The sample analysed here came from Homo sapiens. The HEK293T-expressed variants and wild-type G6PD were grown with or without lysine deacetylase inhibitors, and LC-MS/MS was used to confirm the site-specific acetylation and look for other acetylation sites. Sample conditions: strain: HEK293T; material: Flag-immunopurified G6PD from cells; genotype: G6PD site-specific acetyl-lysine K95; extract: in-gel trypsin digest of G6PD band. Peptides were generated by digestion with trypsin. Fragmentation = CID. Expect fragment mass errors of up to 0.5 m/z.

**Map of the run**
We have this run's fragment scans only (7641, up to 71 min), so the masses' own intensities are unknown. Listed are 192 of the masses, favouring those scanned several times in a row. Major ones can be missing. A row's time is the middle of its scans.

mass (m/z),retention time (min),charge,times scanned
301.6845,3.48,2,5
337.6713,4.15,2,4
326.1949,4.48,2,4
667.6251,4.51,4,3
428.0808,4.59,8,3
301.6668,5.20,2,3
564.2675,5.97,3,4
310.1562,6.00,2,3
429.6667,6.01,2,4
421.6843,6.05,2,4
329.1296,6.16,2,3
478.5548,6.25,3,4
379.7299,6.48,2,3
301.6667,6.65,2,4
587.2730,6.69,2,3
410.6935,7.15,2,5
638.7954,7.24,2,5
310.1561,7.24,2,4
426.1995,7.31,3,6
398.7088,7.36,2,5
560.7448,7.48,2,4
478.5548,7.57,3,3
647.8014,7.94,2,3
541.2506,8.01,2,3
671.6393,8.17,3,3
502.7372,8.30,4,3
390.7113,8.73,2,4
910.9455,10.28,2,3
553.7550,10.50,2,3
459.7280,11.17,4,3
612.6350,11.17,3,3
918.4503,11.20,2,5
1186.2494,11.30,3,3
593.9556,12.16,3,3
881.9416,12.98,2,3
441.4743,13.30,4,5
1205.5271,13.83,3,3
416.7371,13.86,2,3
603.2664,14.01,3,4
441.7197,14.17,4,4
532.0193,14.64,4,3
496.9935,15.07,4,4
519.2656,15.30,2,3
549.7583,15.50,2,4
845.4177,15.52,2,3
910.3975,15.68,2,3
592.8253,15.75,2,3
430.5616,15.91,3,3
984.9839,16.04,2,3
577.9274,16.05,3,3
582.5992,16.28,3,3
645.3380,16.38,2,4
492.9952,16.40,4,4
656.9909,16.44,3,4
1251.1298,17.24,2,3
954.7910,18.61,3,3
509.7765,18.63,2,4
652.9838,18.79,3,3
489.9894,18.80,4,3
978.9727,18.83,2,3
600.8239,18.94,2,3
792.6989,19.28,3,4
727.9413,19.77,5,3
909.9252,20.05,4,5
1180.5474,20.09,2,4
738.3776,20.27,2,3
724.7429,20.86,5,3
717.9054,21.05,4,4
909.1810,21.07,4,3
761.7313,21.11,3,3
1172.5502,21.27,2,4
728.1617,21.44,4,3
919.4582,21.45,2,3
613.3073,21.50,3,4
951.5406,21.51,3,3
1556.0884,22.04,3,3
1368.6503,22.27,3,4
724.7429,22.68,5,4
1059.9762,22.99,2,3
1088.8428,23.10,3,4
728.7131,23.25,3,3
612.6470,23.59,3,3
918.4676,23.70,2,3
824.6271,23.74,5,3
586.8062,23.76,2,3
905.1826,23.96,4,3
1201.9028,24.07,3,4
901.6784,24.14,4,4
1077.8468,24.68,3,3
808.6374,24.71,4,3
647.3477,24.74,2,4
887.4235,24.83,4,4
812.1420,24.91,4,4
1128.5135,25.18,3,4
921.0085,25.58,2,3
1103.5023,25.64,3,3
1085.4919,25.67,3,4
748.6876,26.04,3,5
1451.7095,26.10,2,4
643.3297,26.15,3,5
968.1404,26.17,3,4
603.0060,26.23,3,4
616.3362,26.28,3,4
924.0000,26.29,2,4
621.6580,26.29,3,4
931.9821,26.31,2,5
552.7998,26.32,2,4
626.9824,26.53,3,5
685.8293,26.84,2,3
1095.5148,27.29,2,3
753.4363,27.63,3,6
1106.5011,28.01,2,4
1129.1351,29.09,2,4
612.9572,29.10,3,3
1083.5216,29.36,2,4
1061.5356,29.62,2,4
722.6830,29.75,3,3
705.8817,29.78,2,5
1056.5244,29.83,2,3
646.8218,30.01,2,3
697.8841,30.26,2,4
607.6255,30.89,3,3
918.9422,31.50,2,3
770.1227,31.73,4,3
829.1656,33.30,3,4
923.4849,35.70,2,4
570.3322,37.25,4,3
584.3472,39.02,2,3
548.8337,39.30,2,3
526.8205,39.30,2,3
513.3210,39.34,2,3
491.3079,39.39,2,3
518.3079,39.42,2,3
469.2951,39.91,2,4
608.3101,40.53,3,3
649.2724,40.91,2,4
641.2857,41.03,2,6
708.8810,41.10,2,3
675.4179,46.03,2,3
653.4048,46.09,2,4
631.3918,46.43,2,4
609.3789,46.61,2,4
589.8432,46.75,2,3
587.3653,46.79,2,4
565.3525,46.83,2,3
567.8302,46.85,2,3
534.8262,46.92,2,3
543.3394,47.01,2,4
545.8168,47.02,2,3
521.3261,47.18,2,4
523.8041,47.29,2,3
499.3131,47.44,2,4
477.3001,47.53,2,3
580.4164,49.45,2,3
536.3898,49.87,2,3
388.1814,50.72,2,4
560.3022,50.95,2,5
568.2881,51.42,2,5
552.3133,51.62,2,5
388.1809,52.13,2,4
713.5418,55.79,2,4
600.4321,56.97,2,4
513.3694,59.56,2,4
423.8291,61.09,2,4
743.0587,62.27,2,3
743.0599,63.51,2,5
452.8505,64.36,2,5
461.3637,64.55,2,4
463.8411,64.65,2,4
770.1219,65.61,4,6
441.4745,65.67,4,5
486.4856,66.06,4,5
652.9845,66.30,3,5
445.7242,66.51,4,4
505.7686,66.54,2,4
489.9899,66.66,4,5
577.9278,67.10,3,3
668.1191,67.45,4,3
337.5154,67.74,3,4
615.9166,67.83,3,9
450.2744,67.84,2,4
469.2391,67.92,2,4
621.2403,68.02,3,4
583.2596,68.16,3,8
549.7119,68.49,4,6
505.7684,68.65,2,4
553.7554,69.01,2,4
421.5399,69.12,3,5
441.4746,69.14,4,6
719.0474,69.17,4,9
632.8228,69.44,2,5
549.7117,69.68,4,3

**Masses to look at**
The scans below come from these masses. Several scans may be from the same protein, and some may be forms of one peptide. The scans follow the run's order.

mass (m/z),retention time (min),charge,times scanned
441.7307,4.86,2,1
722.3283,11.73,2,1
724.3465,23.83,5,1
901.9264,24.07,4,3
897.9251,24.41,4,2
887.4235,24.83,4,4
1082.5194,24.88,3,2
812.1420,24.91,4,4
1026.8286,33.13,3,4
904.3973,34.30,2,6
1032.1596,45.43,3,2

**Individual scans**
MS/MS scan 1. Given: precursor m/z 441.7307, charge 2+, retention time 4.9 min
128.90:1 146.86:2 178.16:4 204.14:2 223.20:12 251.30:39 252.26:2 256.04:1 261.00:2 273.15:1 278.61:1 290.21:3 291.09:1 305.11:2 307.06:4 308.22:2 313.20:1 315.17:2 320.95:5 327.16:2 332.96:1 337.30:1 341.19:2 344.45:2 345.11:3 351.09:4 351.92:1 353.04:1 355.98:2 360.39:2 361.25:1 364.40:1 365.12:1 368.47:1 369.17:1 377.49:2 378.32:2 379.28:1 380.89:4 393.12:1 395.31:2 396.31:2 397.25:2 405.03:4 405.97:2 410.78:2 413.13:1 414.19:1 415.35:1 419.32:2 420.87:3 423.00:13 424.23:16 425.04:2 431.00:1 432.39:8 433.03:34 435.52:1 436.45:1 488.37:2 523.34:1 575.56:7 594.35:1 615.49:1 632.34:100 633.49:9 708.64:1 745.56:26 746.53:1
Interpreted peaks: {"a2": 223.20, "b2": 251.30, "b3-H2O": 290.21, "b4": 395.31, "p-H2O^2": 433.03, "y4": 488.37, "y5": 575.56, "y6": 632.34, "y6 M+1": 633.49, "y7": 745.56, "y7 M+1": 746.53}
Interpretation: HLGSQANR
Match probability: 0.99
Not ruled out: none in contention
Protein: Glucose-6-phosphate 1-dehydrogenase (G6PD, P11413)

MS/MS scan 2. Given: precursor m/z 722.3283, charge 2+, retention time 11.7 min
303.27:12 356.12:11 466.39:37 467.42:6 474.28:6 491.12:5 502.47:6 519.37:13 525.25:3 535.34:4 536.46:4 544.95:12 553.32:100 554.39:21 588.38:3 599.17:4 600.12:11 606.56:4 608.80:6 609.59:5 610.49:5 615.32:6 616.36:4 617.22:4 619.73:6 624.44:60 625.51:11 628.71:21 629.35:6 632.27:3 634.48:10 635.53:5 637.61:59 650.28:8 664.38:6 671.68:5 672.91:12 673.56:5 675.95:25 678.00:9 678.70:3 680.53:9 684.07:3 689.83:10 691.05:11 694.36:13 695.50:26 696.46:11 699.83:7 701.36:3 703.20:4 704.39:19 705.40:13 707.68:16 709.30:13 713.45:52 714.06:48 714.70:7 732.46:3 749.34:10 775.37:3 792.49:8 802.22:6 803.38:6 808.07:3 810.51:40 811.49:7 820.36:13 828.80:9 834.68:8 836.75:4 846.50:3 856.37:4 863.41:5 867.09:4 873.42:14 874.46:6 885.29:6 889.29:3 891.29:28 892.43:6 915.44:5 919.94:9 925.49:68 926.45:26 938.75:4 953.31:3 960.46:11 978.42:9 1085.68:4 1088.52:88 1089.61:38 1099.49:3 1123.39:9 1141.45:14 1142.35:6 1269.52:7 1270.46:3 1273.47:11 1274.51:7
Interpreted peaks: {"y2": 303.27, "b4": 356.12, "y3": 466.39, "y3 M+1": 467.42, "b5": 519.37, "y4-H2O": 535.34, "y9^2": 544.95, "y4": 553.32, "y4 M+1": 554.39, "y5": 624.44, "y5 M+1": 625.51, "b6": 634.48, "b6 M+1": 635.53, "y11^2": 637.61, "y12^2": 672.91, "y6": 695.50, "y6 M+1": 696.46, "p-H2O^2": 713.45, "b7-NH3": 732.46, "b7": 749.34, "y7-H2O or a8": 792.49, "y7": 810.51, "y7 M+1": 811.49, "b8": 820.36, "b9-H2O": 873.42, "b9": 891.29, "b9 M+1": 892.43, "y8": 925.49, "y8 M+1": 926.45, "b10-H2O": 960.46, "b10": 978.42, "y9": 1088.52, "y9 M+1": 1089.61, "b11": 1141.45, "b11 M+1": 1142.35, "b12": 1269.52, "b12 M+1": 1270.46, "y11": 1273.47, "y11 M+1": 1274.51}
Interpretation: VAGQYDDAASYQR
Match probability: 0.99
Not ruled out: none in contention
Protein: Glucose-6-phosphate 1-dehydrogenase (G6PD, P11413)

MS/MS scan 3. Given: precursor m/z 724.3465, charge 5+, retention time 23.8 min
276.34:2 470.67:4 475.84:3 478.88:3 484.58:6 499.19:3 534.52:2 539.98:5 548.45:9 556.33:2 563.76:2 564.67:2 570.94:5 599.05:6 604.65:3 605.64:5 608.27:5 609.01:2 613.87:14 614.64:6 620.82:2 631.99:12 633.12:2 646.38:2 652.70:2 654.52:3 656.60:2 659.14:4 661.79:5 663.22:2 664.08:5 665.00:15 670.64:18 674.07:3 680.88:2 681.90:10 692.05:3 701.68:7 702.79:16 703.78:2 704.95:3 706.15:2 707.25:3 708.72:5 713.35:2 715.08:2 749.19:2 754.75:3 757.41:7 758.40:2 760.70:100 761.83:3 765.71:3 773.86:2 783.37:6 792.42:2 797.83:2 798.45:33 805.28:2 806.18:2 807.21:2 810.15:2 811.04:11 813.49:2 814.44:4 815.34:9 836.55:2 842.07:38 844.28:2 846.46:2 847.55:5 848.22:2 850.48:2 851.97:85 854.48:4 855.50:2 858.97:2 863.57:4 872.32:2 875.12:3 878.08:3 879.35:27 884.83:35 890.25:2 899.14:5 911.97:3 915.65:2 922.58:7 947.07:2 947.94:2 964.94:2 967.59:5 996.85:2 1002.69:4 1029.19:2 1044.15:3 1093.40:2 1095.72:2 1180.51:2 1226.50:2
Interpreted peaks: {"b9^2": 548.45, "b10^2": 613.87, "y17^3": 631.99, "y18^3": 665.00, "b11^2": 670.64, "y19^3": 702.79, "y20^3": 760.70, "y21^3": 798.45, "y22^3": 842.07, "b7": 854.48, "b7 M+1": 855.50, "y23^3": 884.83, "b15^2": 899.14, "b8": 967.59, "b10": 1226.50}
Interpretation: DVM(+15.99)QNHLLQMLC(+71.04)LVAMEKPASTNSDDVRDEK
Match probability: 0.80
Not ruled out: none in contention
Protein: Glucose-6-phosphate 1-dehydrogenase (G6PD, P11413), if the peptide is right

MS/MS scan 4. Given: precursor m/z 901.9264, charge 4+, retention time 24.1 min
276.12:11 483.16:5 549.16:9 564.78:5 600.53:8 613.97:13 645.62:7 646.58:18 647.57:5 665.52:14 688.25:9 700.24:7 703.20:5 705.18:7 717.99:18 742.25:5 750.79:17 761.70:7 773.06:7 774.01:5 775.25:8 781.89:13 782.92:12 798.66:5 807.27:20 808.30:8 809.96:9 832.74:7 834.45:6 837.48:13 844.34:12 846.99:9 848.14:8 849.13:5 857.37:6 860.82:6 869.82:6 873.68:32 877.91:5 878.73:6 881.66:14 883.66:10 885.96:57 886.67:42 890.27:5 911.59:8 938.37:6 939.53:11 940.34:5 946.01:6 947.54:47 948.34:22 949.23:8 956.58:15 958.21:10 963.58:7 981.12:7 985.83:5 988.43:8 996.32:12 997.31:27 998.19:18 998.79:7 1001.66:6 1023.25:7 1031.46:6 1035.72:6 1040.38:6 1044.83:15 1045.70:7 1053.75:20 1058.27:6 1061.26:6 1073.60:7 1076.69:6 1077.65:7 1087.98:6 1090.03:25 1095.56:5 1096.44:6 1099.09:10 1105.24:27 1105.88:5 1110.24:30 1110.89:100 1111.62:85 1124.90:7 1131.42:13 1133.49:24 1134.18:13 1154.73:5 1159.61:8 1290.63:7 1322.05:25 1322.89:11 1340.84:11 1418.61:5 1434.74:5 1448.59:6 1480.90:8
Interpreted peaks: {"y2": 276.12, "b10^2": 613.97, "y5": 646.58, "y5 M+1": 647.57, "y13^2": 717.99, "y14^2": 781.89, "b13^2": 807.27, "b23^3": 881.66, "y17^2": 947.54, "y8": 963.58, "y18^2": 997.31, "y19^2": 1053.75, "b9": 1095.56, "b29^3": 1110.89, "y20^2": 1133.49, "b23^2": 1322.05, "y13": 1434.74}
Interpretation: DVM(+15.99)QNHLLQMLC(+57.02)LVAMEKPASTN(+0.98)SDDVRDEK
Match probability: 0.75
Not ruled out: DVMQNHLLQM(+15.99)LC(+57.02)LVAMEKPASTN(+0.98)SDDVRDEK - 0.15
Positional isomers that this scan does not fully resolve.
Protein: Glucose-6-phosphate 1-dehydrogenase (G6PD, P11413)

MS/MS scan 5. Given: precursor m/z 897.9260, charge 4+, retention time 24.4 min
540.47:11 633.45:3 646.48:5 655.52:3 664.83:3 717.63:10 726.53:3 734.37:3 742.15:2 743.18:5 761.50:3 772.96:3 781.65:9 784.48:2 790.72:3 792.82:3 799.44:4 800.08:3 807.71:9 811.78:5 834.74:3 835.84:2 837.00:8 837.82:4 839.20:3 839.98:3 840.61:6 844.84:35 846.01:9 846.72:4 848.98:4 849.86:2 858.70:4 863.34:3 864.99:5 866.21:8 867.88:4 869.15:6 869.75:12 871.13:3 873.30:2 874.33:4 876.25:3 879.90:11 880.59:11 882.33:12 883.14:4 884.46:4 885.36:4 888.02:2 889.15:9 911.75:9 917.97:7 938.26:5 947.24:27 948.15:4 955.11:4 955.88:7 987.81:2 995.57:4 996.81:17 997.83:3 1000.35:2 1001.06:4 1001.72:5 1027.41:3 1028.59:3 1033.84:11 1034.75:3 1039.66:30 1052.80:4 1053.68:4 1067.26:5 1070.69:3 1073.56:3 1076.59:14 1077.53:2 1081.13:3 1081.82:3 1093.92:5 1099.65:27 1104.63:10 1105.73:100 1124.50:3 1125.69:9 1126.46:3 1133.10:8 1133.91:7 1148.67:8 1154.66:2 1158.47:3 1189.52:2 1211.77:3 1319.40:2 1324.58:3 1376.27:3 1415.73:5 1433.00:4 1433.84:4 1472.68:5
Interpreted peaks: {"y5": 646.48, "y13^2": 717.63, "y6": 761.50, "y14^2": 781.65, "y23^3": 879.90, "y16^2 or y24-H2O^3": 911.75, "y17^2": 947.24, "y18^2": 996.81, "y27^3": 1039.66, "y29^3": 1125.69, "y20^2": 1133.10, "b11": 1324.58}
Interpretation: DVMQN(+0.98)HLLQMLC(+57.02)LVAMEKPASTNSDDVRDEK
Match probability: 0.40
Not ruled out: DVMQ(+0.98)NHLLQMLC(+57.02)LVAMEKPASTNSDDVRDEK - 0.30; DVMQNHLLQ(+0.98)MLC(+57.02)LVAMEKPASTNSDDVRDEK - 0.25
Positional isomers that this scan does not fully resolve.
Protein: Glucose-6-phosphate 1-dehydrogenase (G6PD, P11413)

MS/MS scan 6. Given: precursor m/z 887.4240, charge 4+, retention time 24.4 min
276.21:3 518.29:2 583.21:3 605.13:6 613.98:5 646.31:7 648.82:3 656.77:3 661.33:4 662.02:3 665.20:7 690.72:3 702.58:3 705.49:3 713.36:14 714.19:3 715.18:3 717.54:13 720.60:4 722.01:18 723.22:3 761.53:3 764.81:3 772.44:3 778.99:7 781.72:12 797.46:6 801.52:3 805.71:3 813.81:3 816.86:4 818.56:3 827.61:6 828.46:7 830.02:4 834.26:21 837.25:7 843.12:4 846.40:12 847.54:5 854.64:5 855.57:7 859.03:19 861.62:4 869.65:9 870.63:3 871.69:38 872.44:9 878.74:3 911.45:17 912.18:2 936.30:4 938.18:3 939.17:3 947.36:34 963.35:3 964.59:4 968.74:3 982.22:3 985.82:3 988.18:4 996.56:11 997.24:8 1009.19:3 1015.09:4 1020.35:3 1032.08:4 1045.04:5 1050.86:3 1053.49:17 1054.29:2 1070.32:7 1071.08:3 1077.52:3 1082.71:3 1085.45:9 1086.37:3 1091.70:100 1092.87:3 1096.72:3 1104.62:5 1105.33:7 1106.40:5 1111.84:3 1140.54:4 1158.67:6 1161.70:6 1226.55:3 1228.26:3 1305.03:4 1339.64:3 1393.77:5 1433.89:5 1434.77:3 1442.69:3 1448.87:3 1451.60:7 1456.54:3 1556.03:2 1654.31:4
Interpreted peaks: {"y2": 276.21, "y5": 646.31, "y13^2": 717.54, "b12^2": 722.01, "y14^2": 781.72, "y16^2": 911.45, "y17^2": 947.36, "y8": 963.35, "y18^2": 996.56, "y19^2": 1053.49, "b29-H2O^3": 1085.45, "y20^2": 1104.62, "b11": 1339.64, "b25^2": 1393.77, "b12": 1442.69}
Interpretation: DVM(+15.99)QNHLLQMLCLVAMEKPASTNSDDVRDEK
Match probability: 0.80
Not ruled out: DVMQNHLLQM(+15.99)LCLVAMEKPASTNSDDVRDEK - 0.15
Positional isomers that this scan does not fully resolve.
Protein: Glucose-6-phosphate 1-dehydrogenase (G6PD, P11413)

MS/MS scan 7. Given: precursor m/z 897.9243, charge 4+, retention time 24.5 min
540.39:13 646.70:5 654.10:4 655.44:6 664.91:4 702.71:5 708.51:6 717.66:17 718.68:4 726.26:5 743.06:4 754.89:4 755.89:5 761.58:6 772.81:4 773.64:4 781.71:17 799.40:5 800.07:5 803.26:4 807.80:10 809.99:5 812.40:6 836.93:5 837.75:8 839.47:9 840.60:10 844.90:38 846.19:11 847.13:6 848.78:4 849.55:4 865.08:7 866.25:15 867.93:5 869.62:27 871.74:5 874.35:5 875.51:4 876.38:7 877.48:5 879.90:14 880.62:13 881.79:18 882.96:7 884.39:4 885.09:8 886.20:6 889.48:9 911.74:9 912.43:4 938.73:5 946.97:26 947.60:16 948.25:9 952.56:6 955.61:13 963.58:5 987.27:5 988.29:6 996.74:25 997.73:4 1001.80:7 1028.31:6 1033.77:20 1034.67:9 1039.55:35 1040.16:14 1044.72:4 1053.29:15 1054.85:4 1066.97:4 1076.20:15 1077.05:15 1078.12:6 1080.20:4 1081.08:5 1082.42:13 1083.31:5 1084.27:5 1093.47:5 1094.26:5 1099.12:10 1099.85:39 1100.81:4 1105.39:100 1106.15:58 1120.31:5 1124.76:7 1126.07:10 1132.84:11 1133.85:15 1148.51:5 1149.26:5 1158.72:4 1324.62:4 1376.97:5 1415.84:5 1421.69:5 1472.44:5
Interpreted peaks: {"y13^2": 717.66, "b6": 726.26, "y14^2": 781.71, "b7": 839.47, "y15^2": 846.19, "y7": 876.38, "y7 M+1": 877.48, "y23^3": 879.90, "y16^2 or y24-H2O^3": 911.74, "y17^2": 946.97, "b8": 952.56, "y8": 963.58, "y18^2": 996.74, "y27^3": 1039.55, "y19^2": 1053.29, "b29^3": 1105.39, "y20^2": 1132.84, "b11": 1324.62}
Interpretation: DVMQN(+0.98)HLLQMLC(+57.02)LVAMEKPASTNSDDVRDEK
Match probability: 0.60
Not ruled out: DVMQ(+0.98)NHLLQMLC(+57.02)LVAMEKPASTNSDDVRDEK - 0.35
Positional isomers that this scan does not fully resolve.
Protein: Glucose-6-phosphate 1-dehydrogenase (G6PD, P11413)

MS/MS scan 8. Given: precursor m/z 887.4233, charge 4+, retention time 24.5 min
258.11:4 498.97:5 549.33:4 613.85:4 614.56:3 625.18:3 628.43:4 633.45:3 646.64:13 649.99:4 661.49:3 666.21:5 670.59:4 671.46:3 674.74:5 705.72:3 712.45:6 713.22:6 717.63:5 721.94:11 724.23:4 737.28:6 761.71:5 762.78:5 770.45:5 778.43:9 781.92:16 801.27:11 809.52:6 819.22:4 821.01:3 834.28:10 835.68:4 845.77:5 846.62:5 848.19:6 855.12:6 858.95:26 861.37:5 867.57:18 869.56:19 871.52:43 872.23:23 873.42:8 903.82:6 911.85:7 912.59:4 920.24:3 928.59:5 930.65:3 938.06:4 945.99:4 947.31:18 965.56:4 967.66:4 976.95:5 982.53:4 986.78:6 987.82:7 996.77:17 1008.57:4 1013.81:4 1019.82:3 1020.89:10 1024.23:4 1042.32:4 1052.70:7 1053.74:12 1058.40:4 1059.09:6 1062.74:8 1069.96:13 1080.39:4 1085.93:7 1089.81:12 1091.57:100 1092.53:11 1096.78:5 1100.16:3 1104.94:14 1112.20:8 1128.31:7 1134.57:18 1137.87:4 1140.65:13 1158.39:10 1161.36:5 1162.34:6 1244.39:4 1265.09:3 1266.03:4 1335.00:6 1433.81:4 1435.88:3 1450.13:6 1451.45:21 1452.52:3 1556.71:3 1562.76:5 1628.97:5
Interpreted peaks: {"y2-H2O": 258.11, "y5-H2O": 628.43, "y5": 646.64, "b12^2": 721.94, "b6-NH3": 724.23, "b13^2": 778.43, "y17^2": 947.31, "y18^2": 996.77, "b29^3": 1091.57, "y20^2": 1104.94, "b30^3": 1134.57, "b26^2": 1451.45}
Interpretation: DVM(+15.99)QNHLLQMLCLVAMEKPASTNSDDVRDEK
Match probability: 0.75
Not ruled out: DVMQNHLLQM(+15.99)LCLVAMEKPASTNSDDVRDEK - 0.20
Positional isomers that this scan does not fully resolve.
Protein: Glucose-6-phosphate 1-dehydrogenase (G6PD, P11413)

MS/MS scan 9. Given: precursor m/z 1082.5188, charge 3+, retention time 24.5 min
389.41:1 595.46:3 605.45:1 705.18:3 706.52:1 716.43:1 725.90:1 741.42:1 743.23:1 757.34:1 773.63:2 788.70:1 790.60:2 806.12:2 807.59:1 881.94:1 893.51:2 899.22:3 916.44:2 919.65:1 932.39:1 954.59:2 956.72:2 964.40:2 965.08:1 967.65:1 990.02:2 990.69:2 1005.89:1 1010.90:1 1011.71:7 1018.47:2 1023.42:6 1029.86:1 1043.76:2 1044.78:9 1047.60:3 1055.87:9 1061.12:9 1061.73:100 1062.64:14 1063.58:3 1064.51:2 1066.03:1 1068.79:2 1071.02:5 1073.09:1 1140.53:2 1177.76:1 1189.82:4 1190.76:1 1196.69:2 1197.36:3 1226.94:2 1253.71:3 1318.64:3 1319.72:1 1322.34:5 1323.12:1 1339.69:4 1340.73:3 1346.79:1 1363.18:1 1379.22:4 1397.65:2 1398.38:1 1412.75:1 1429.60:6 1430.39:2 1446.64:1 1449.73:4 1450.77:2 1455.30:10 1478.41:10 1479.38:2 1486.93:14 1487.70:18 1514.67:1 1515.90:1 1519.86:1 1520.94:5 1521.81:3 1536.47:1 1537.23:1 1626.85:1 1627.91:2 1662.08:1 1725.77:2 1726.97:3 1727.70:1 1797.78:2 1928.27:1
Interpreted peaks: {"y11^2": 595.46, "y6": 705.18, "y8": 893.51, "b15^2": 899.22, "y10": 1061.73, "y10 M+1": 1062.64, "y11": 1189.82, "y11 M+1": 1190.76, "y12": 1318.64, "y12 M+1": 1319.72, "b11": 1339.69, "b11 M+1": 1340.73, "b25^2": 1429.60, "y13": 1449.73, "y13 M+1": 1450.77, "b26^2": 1486.93, "y14": 1520.94, "y14 M+1": 1521.81, "b14": 1725.77}
Interpretation: DVM(+15.99)QNHLLQMLC(+71.04)LVAMEKPASTNSDDVR
Match probability: 0.85
Not ruled out: none in contention
Protein: Glucose-6-phosphate 1-dehydrogenase (G6PD, P11413)

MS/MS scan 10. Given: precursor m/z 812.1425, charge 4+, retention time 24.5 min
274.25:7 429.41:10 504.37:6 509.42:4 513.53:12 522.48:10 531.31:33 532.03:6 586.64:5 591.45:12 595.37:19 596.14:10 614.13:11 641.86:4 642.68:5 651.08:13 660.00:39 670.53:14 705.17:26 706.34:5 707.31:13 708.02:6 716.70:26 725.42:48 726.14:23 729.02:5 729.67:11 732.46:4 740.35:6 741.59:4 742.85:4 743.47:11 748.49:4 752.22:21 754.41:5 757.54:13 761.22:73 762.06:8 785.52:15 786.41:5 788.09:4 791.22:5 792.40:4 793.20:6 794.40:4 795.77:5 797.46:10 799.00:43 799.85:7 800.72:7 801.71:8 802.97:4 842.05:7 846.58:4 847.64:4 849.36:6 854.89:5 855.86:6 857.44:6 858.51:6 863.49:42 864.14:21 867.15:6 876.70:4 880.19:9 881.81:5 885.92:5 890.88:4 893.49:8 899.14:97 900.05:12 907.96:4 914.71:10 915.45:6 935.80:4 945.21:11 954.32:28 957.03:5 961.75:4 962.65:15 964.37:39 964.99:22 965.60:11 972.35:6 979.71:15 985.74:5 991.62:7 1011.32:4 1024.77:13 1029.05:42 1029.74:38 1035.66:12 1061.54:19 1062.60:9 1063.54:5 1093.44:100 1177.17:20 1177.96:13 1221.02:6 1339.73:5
The same neutral mass as scan 9, in a different charge state and at about the same time. A modification may sit on another residue here, which would move the fragments between the two sites. Shared peaks include that scan's b11, b15^2, y6, y8, y10 and y11^2.
Interpreted peaks: {"y2": 274.25, "y4": 504.37, "y10^2": 531.31, "y5": 591.45, "y11^2": 595.37, "b10^2": 614.13, "y12^2": 660.00, "b11^2": 670.53, "y6": 705.17, "y6 M+1": 706.34, "b6-H2O": 707.31, "b6 or y13^2": 725.42, "b12^2": 757.54, "y14^2": 761.22, "b14^2": 863.49, "y16^2": 867.15, "y8": 893.49, "b15^2": 899.14, "y17^2": 954.32, "y9": 964.37, "b27^3": 1024.77, "b17^2": 1029.05, "y10": 1061.54, "y10 M+1": 1062.60, "b18^2": 1093.44, "b20^2": 1177.17, "b11": 1339.73}
Interpretation: DVMQNHLLQM(+15.99)LC(+71.04)LVAMEKPASTNSDDVR
Match probability: 0.80
Not ruled out: DVM(+15.99)QNHLLQMLC(+71.04)LVAMEKPASTNSDDVR - 0.10
Positional isomers that this scan does not fully resolve.
Protein: Glucose-6-phosphate 1-dehydrogenase (G6PD, P11413)

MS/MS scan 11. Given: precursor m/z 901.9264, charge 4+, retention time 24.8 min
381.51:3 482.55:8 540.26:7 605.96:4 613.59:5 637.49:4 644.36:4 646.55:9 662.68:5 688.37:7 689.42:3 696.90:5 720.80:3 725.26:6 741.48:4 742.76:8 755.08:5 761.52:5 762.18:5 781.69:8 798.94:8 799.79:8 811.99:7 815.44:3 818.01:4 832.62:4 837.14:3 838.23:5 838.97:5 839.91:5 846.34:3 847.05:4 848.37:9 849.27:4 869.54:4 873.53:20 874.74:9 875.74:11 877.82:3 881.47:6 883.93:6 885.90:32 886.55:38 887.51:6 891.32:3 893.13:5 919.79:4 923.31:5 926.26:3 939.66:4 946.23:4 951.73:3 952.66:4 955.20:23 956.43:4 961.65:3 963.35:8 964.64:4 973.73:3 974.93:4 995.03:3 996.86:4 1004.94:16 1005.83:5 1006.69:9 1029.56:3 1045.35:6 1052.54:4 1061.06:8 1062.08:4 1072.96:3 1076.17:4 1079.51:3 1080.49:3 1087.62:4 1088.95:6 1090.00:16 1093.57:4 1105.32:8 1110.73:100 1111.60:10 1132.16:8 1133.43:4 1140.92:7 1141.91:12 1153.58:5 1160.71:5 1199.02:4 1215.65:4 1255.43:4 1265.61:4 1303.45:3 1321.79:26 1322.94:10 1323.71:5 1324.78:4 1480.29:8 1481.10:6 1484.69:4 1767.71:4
Interpreted peaks: {"y8^2": 482.55, "y5": 646.55, "b6": 725.26, "b12^2": 742.76, "y14^2": 781.69, "y15^2": 846.34, "b14^2": 848.37, "b15^2": 883.93, "y23^3": 885.90, "y8": 963.35, "y18^2": 1004.94, "y26^3": 1006.69, "b9": 1079.51, "b9 M+1": 1080.49, "b29^3": 1110.73, "y20^2": 1141.91, "b23^2": 1321.79, "b26^2": 1480.29}
Interpretation: DVMQNHLLQMLC(+57.02)LVAM(+15.99)EKPASTN(+0.98)SDDVRDEK
Match probability: 0.45
Not ruled out: DVMQNHLLQMLC(+57.02)LVAM(+15.99)EKPASTNSDDVRDEK at M+1 - 0.40
Protein: Glucose-6-phosphate 1-dehydrogenase (G6PD, P11413)

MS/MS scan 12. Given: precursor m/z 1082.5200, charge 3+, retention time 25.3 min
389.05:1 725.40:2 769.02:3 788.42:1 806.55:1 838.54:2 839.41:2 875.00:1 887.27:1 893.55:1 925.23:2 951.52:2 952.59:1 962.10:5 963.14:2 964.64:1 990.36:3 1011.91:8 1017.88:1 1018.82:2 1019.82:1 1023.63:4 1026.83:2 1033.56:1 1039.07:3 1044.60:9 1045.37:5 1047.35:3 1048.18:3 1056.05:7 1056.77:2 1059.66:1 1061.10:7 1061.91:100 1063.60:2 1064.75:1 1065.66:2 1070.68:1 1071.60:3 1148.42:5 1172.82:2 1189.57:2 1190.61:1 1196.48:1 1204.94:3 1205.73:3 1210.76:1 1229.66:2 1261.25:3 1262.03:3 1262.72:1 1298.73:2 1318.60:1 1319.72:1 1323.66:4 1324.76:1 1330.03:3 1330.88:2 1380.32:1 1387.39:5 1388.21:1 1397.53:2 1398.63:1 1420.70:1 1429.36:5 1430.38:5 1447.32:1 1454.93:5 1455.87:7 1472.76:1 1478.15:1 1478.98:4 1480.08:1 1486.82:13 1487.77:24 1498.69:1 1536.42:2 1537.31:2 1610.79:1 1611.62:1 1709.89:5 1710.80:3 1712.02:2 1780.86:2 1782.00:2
The same precursor as scan 9. A modification may sit on another residue here, which would move the fragments between the two sites. Recurring here: scan 9's b25^2, b26^2 and y10.
Interpreted peaks: {"y14^2": 769.02, "b7": 838.54, "b8": 951.52, "b8 M+1": 952.59, "y17^2": 962.10, "y10-NH3 or y27^3": 1044.60, "y10": 1061.91, "y20^2": 1148.42, "y21^2": 1204.94, "y22^2": 1261.25, "b11": 1323.66, "b11 M+1": 1324.76, "y23^2": 1330.03, "b25^2": 1429.36, "b26^2": 1486.82, "b14": 1709.89, "b14 M+1": 1710.80}
Interpretation: DVMQNHLLQMLC(+71.04)LVAM(+15.99)EKPASTNSDDVR
Match probability: 0.75
Not ruled out: none in contention
Protein: Glucose-6-phosphate 1-dehydrogenase (G6PD, P11413), if the peptide is right

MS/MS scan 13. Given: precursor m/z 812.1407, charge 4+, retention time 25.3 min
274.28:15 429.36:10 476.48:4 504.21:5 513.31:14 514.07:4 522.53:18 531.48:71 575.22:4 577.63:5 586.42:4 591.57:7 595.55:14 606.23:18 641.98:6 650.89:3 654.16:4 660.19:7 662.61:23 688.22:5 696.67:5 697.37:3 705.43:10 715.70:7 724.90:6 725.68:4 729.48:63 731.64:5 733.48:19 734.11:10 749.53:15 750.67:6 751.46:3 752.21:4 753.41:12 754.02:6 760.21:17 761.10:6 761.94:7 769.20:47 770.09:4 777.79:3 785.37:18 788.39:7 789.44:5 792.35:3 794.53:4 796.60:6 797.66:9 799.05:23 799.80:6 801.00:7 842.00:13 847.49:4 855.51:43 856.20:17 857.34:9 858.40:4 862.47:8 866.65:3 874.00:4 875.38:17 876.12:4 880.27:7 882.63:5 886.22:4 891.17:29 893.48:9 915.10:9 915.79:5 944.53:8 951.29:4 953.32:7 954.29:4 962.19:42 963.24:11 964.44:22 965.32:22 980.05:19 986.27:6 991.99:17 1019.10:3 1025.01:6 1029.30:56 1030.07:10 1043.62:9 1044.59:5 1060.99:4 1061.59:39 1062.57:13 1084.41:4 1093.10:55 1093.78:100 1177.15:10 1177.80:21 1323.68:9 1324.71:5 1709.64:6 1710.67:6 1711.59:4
Same neutral mass as scan 9, at another charge. A modification may sit on another residue here, which would move the fragments between the two sites. Recurring here: scan 9's y6, y8, y10 and y11^2.
Interpreted peaks: {"y2": 274.28, "b8^2": 476.48, "y4": 504.21, "y14^3": 513.31, "y10^2": 531.48, "y11^2": 595.55, "b10^2": 606.23, "b11^2": 662.61, "y6": 705.43, "b18^3": 729.48, "y13^2": 733.48, "b12^2": 749.53, "y14^2": 769.20, "b20^3": 785.37, "y7-H2O": 788.39, "b14^2": 855.51, "y16^2 or y8-H2O": 875.38, "b15^2": 891.17, "y8": 893.48, "b24^3": 915.10, "y17^2": 962.19, "y9": 964.44, "b17^2": 1029.30, "y10-H2O": 1043.62, "y10-H2O M+1": 1044.59, "y10": 1061.59, "b18^2": 1093.10, "b20^2": 1177.15, "b11": 1323.68, "b11 M+1": 1324.71}
Interpretation: DVMQNHLLQMLC(+71.04)LVAM(+15.99)EKPASTNSDDVR
Match probability: 0.75
Not ruled out: none in contention
Protein: Glucose-6-phosphate 1-dehydrogenase (G6PD, P11413), if the peptide is right

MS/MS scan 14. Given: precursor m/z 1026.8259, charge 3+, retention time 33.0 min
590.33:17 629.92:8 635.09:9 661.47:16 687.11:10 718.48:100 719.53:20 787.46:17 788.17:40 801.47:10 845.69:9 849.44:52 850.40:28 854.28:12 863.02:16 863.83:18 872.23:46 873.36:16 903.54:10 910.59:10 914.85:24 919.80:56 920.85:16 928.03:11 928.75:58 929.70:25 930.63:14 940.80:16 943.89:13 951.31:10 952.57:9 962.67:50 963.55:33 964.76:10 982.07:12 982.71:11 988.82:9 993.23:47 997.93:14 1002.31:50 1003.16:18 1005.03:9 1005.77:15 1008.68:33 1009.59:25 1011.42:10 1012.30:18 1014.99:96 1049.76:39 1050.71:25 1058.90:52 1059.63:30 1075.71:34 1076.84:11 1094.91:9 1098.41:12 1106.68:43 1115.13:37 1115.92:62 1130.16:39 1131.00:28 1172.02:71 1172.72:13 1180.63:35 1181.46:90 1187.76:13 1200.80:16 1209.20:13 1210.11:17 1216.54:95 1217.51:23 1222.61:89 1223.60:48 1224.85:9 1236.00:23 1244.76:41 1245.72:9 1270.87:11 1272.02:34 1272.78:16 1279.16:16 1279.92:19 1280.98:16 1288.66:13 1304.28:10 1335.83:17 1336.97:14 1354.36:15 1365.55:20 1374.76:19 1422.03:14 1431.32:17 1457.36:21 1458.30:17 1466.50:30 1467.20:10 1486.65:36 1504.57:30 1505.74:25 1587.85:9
Interpreted peaks: {"y6": 590.33, "y7": 661.47, "y8": 718.48, "y8 M+1": 719.53, "y15^2 or b20^3": 787.46, "b7-H2O": 801.47, "y9": 849.44, "y9 M+1": 850.40, "b15^2": 872.23, "b16^2": 928.75, "y18^2": 952.57, "y10": 962.67, "y10 M+1": 963.55, "b17^2": 1002.31, "b18^2": 1058.90, "y11": 1075.71, "y11 M+1": 1076.84, "y20^2": 1094.91, "b19^2": 1115.13, "y21^2": 1130.16, "b20^2": 1180.63, "y22^2": 1187.76, "b21^2": 1209.20, "y23^2": 1216.54, "y12": 1222.61, "y12 M+1": 1223.60, "b22^2": 1244.76, "y13": 1335.83, "y13 M+1": 1336.97, "b13": 1504.57, "b13 M+1": 1505.74}
Interpretation: EELFQGDAFHQSDTHIFIIMGASGDLAK at M+1
Match probability: 0.70
Not ruled out: EELFQGDAFHQ(+0.98)SDTHIFIIMGASGDLAK - 0.10; EELFQ(+0.98)GDAFHQSDTHIFIIMGASGDLAK - 0.05
Protein: Glucose-6-phosphate 1-dehydrogenase (G6PD, P11413)

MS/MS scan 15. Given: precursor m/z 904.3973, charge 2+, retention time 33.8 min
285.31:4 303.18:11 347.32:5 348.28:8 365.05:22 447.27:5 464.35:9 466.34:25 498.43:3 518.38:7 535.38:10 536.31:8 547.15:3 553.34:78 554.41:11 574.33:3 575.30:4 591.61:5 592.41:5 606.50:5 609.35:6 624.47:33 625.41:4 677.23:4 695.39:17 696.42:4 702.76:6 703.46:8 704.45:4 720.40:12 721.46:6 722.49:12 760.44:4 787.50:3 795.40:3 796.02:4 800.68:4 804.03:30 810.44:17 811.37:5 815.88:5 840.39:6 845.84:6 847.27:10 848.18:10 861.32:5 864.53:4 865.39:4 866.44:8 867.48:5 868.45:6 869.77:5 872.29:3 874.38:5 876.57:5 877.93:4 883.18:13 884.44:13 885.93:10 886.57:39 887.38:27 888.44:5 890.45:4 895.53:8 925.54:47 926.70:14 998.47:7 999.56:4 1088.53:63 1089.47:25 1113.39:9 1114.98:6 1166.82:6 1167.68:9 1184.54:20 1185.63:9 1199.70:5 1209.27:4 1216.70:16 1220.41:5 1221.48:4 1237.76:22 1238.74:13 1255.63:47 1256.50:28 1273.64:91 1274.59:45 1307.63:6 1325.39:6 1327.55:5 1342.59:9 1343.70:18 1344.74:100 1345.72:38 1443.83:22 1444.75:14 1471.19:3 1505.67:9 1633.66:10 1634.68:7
Against scan 2, the neutral mass is about 364.14 Da heavier. Shared peaks include that scan's y3, y4, y5, y6, y7, y8, y9 and y11. Shifted by that mass: scan 2's b4 to 720.40 (b7 here), b6 to 998.47 (b9 here), b8 to 1184.54 (b11 here), b9 to 1255.63 (b12 here), b10 to 1342.59 (b13 here).
Interpreted peaks: {"y2-H2O": 285.31, "y2": 303.18, "b3-H2O": 347.32, "b3-NH3": 348.28, "b4-NH3": 447.27, "b4": 464.35, "y3": 466.34, "b5-NH3": 518.38, "b5": 535.38, "y4": 553.34, "y4 M+1": 554.41, "b6-H2O": 574.33, "b6-NH3": 575.30, "b6": 592.41, "y5": 624.47, "y5 M+1": 625.41, "y6": 695.39, "y6 M+1": 696.42, "b7-NH3": 703.46, "b7-NH3 M+1": 704.45, "b7": 720.40, "b7 M+1": 721.46, "y13^2": 722.49, "y14^2": 804.03, "y7": 810.44, "y7 M+1": 811.37, "b8-H2O": 865.39, "b8-NH3": 866.44, "b8-NH3 M+1": 867.48, "p-H2O^2": 895.53, "y8": 925.54, "y8 M+1": 926.70, "b9": 998.47, "b9 M+1": 999.56, "y9": 1088.53, "y9 M+1": 1089.47, "b11": 1184.54, "b11 M+1": 1185.63, "y10": 1216.70, "b12": 1255.63, "b12 M+1": 1256.50, "y11": 1273.64, "y11 M+1": 1274.59, "y12-NH3": 1327.55, "b13": 1342.59, "y12": 1344.74, "y12 M+1": 1345.72, "y13": 1443.83, "y13 M+1": 1444.75, "b14": 1505.67, "b15": 1633.66, "b15 M+1": 1634.68}
Interpretation: NSYVAGQYDDAASYQR
Match probability: 0.99
Not ruled out: none in contention
Protein: Glucose-6-phosphate 1-dehydrogenase (G6PD, P11413)

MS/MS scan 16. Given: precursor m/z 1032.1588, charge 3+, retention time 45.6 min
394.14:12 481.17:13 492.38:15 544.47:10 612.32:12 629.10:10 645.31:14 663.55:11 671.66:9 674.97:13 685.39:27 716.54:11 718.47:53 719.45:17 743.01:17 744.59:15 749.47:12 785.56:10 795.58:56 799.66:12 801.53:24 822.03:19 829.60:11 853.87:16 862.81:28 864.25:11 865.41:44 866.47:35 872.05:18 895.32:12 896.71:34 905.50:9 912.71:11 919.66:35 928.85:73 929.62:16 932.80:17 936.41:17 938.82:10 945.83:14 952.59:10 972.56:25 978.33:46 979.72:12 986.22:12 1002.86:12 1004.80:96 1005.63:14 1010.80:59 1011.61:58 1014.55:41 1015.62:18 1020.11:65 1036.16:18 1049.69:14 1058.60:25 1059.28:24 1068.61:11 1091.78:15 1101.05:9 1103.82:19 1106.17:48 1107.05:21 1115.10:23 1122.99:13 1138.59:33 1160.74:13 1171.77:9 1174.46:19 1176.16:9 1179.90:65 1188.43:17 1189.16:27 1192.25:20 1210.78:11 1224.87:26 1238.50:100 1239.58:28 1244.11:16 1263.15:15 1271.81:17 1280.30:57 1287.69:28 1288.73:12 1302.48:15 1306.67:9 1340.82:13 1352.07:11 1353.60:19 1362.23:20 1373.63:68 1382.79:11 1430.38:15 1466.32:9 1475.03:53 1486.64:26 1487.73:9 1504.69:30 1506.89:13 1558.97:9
Interpreted peaks: {"y8": 718.47, "y8 M+1": 719.45, "y15^2": 795.58, "y9": 865.41, "b15^2": 872.05, "y17^2": 896.71, "b16-H2O^2": 919.66, "b16^2": 928.85, "y10": 978.33, "b18^2": 1058.60, "b19-H2O^2": 1106.17, "b19^2": 1115.10, "b10": 1174.46, "y12": 1238.50, "y12 M+1": 1239.58, "b11": 1302.48, "b13-H2O": 1486.64, "b13-H2O M+1": 1487.73, "b13": 1504.69}
Interpretation: EELFQGDAFHQSDTHIFIIM(+15.99)GASGDLAK at M+1
Match probability: 0.70
Not ruled out: EELFQGDAFHQ(+0.98)SDTHIFIIM(+15.99)GASGDLAK - 0.10
The 1 Da shift has two readings: isotope or deamidation.
Protein: Glucose-6-phosphate 1-dehydrogenase (G6PD, P11413)

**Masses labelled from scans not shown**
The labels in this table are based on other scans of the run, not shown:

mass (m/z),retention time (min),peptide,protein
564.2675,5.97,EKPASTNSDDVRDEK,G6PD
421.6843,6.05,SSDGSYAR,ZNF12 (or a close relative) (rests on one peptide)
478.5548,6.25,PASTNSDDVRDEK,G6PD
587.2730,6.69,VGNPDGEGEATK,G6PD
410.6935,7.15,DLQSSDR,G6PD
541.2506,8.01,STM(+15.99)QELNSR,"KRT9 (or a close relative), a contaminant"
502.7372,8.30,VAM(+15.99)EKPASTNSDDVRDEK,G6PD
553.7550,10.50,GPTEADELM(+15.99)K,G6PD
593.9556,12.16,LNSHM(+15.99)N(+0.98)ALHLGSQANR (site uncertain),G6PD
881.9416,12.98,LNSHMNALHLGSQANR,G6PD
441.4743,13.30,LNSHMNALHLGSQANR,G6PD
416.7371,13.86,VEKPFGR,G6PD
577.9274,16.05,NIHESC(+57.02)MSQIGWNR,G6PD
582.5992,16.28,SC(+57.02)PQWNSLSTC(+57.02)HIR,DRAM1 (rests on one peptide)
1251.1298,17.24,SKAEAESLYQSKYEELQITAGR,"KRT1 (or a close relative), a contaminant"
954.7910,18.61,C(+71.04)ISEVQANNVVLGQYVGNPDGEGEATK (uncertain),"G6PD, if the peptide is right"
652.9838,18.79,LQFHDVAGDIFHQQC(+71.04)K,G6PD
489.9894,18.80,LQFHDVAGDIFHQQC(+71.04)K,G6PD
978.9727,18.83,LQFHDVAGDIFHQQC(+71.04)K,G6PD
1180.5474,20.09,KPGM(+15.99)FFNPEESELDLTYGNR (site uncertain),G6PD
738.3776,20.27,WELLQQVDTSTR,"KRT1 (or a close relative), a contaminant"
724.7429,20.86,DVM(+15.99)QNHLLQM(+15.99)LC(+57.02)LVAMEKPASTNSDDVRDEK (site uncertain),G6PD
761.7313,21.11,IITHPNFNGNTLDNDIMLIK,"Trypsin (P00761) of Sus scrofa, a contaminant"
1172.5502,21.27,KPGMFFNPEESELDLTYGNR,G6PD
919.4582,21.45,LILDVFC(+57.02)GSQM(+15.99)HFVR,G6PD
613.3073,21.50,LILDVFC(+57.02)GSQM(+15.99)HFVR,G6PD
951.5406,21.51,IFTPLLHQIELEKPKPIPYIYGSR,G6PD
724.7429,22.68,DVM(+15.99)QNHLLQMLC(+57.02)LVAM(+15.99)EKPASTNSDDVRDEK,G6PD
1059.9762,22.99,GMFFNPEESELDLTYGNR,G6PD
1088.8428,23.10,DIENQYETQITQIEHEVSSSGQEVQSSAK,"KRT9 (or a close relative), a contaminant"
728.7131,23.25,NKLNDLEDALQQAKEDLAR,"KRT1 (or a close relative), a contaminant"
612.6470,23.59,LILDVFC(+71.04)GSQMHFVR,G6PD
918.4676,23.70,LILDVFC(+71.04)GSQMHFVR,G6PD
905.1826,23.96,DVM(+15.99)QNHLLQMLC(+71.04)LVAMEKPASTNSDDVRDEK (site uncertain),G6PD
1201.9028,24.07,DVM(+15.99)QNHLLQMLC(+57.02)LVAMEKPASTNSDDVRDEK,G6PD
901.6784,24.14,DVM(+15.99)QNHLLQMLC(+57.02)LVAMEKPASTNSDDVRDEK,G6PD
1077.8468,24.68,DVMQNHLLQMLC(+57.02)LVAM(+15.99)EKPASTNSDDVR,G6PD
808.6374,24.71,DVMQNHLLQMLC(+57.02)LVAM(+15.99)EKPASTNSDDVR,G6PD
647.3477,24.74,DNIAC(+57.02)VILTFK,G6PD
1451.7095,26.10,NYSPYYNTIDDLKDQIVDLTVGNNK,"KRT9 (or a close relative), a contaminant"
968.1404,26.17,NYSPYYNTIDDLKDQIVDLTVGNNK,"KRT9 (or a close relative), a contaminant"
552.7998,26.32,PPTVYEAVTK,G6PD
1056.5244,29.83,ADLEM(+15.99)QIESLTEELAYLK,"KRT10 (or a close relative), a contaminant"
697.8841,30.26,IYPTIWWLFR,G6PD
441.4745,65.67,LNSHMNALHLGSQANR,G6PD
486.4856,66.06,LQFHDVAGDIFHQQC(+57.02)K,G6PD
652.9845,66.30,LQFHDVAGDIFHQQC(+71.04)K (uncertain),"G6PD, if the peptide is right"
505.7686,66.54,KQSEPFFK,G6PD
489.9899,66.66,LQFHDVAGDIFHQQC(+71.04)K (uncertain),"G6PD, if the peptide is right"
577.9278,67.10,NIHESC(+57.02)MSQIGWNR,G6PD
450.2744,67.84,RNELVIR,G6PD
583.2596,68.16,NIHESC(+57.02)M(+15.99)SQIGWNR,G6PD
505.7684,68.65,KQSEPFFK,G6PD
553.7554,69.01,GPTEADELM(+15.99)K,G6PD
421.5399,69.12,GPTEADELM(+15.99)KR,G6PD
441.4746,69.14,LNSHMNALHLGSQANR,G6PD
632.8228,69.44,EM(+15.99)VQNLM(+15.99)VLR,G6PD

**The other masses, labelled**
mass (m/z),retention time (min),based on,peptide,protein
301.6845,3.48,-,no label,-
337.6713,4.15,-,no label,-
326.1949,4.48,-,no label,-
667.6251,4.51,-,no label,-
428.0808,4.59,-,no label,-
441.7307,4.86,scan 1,HLGSQANR,G6PD
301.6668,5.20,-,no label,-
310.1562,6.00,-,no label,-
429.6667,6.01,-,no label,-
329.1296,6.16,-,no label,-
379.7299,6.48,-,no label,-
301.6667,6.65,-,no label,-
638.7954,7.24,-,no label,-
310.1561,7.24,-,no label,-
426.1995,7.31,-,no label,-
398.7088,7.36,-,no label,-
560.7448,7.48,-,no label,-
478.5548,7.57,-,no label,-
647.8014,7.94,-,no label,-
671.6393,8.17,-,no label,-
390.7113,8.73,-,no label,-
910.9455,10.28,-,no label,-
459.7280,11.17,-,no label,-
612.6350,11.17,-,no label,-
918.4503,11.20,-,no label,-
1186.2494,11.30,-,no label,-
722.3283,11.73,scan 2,VAGQYDDAASYQR,G6PD
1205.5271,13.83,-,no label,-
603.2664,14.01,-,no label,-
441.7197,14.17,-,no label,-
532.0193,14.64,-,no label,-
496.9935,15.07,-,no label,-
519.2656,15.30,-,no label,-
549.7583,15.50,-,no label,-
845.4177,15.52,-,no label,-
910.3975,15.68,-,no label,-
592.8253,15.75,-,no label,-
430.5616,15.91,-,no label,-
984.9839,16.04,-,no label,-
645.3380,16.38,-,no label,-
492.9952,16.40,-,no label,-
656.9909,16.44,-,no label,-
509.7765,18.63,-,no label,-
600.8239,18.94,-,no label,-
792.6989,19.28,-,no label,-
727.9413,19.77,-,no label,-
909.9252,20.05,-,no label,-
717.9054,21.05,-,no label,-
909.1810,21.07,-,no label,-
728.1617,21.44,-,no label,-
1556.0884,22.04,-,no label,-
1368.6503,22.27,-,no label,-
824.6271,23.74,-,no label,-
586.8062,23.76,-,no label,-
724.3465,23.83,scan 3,DVM(+15.99)QNHLLQMLC(+71.04)LVAMEKPASTNSDDVRDEK (uncertain),"G6PD, if the peptide is right"
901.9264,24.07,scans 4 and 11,DVM(+15.99)QNHLLQMLC(+57.02)LVAMEKPASTN(+0.98)SDDVRDEK (site uncertain),G6PD
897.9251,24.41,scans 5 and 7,DVMQN(+0.98)HLLQMLC(+57.02)LVAMEKPASTNSDDVRDEK (site uncertain),G6PD
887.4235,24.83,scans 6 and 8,DVM(+15.99)QNHLLQMLCLVAMEKPASTNSDDVRDEK (site uncertain),G6PD
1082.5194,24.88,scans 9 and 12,DVM(+15.99)QNHLLQMLC(+71.04)LVAMEKPASTNSDDVR,G6PD
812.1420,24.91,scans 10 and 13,DVMQNHLLQM(+15.99)LC(+71.04)LVAMEKPASTNSDDVR (site uncertain),G6PD
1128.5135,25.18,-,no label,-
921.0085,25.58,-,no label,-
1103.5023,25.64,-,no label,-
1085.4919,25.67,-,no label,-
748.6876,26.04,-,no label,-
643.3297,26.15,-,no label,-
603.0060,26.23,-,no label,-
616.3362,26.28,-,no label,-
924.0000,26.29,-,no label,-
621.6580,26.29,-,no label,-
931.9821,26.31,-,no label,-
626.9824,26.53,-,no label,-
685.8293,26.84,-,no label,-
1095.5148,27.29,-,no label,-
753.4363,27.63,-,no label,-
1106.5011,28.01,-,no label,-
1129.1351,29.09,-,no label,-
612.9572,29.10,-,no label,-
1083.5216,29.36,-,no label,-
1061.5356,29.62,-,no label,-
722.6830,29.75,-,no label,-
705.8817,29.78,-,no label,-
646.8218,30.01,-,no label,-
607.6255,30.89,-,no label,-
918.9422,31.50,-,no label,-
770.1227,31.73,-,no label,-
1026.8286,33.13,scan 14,EELFQGDAFHQSDTHIFIIMGASGDLAK at M+1 (modification uncertain),G6PD
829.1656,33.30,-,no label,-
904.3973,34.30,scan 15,NSYVAGQYDDAASYQR,G6PD
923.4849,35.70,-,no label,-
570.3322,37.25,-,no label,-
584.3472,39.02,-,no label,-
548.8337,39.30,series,"likely a PEG-type polymer or detergent, in a series with steps of C2H4O",-
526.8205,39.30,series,"likely a PEG-type polymer or detergent, in a series with steps of C2H4O",-
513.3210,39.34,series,"likely a PEG-type polymer or detergent, in a series with steps of C2H4O",-
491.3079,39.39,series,"likely a PEG-type polymer or detergent, in a series with steps of C2H4O",-
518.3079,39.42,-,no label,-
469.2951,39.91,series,"likely a PEG-type polymer or detergent, in a series with steps of C2H4O",-
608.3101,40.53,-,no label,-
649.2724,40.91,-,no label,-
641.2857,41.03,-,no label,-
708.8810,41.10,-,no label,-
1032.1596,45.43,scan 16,EELFQGDAFHQSDTHIFIIM(+15.99)GASGDLAK at M+1 (uncertain),G6PD
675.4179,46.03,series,"likely a PEG-type polymer or detergent, in a series with steps of C2H4O",-
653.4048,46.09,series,"likely a PEG-type polymer or detergent, in a series with steps of C2H4O",-
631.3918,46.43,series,"likely a PEG-type polymer or detergent, in a series with steps of C2H4O",-
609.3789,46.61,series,"likely a PEG-type polymer or detergent, in a series with steps of C2H4O",-
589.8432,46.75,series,"likely a PEG-type polymer or detergent, in a series with steps of C2H4O",-
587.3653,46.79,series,"likely a PEG-type polymer or detergent, in a series with steps of C2H4O",-
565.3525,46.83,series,"likely a PEG-type polymer or detergent, in a series with steps of C2H4O",-
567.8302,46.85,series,"likely a PEG-type polymer or detergent, in a series with steps of C2H4O",-
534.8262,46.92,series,"likely a PEG-type polymer or detergent, in a series with steps of C2H4O",-
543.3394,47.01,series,"likely a PEG-type polymer or detergent, in a series with steps of C2H4O",-
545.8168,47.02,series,"likely a PEG-type polymer or detergent, in a series with steps of C2H4O",-
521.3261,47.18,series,"likely a PEG-type polymer or detergent, in a series with steps of C2H4O",-
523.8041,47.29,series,"likely a PEG-type polymer or detergent, in a series with steps of C2H4O",-
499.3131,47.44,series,"likely a PEG-type polymer or detergent, in a series with steps of C2H4O",-
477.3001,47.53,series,"likely a PEG-type polymer or detergent, in a series with steps of C2H4O",-
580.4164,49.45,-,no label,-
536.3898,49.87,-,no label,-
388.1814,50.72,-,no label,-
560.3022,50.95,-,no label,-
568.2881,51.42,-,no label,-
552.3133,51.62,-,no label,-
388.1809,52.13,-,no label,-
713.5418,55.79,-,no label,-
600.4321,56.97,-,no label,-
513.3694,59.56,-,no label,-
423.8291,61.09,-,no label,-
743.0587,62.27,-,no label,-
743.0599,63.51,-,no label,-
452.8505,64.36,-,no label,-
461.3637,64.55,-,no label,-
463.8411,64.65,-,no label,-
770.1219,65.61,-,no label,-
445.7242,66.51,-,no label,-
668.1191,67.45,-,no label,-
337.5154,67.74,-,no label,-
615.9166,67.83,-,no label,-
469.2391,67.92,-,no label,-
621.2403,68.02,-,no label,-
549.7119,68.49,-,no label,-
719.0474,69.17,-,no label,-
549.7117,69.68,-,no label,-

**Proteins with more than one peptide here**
- Scans 1, 2, 4, 5, 6, 7, 8, 9, 10, 11, 14, 15 and 16: 6 peptides of Glucose-6-phosphate 1-dehydrogenase (G6PD, P11413). These scans cover residues 18-45, 105-120, 129-136 and 258-288 of its 515 residues. Scans 3, 12 and 13 may belong here too.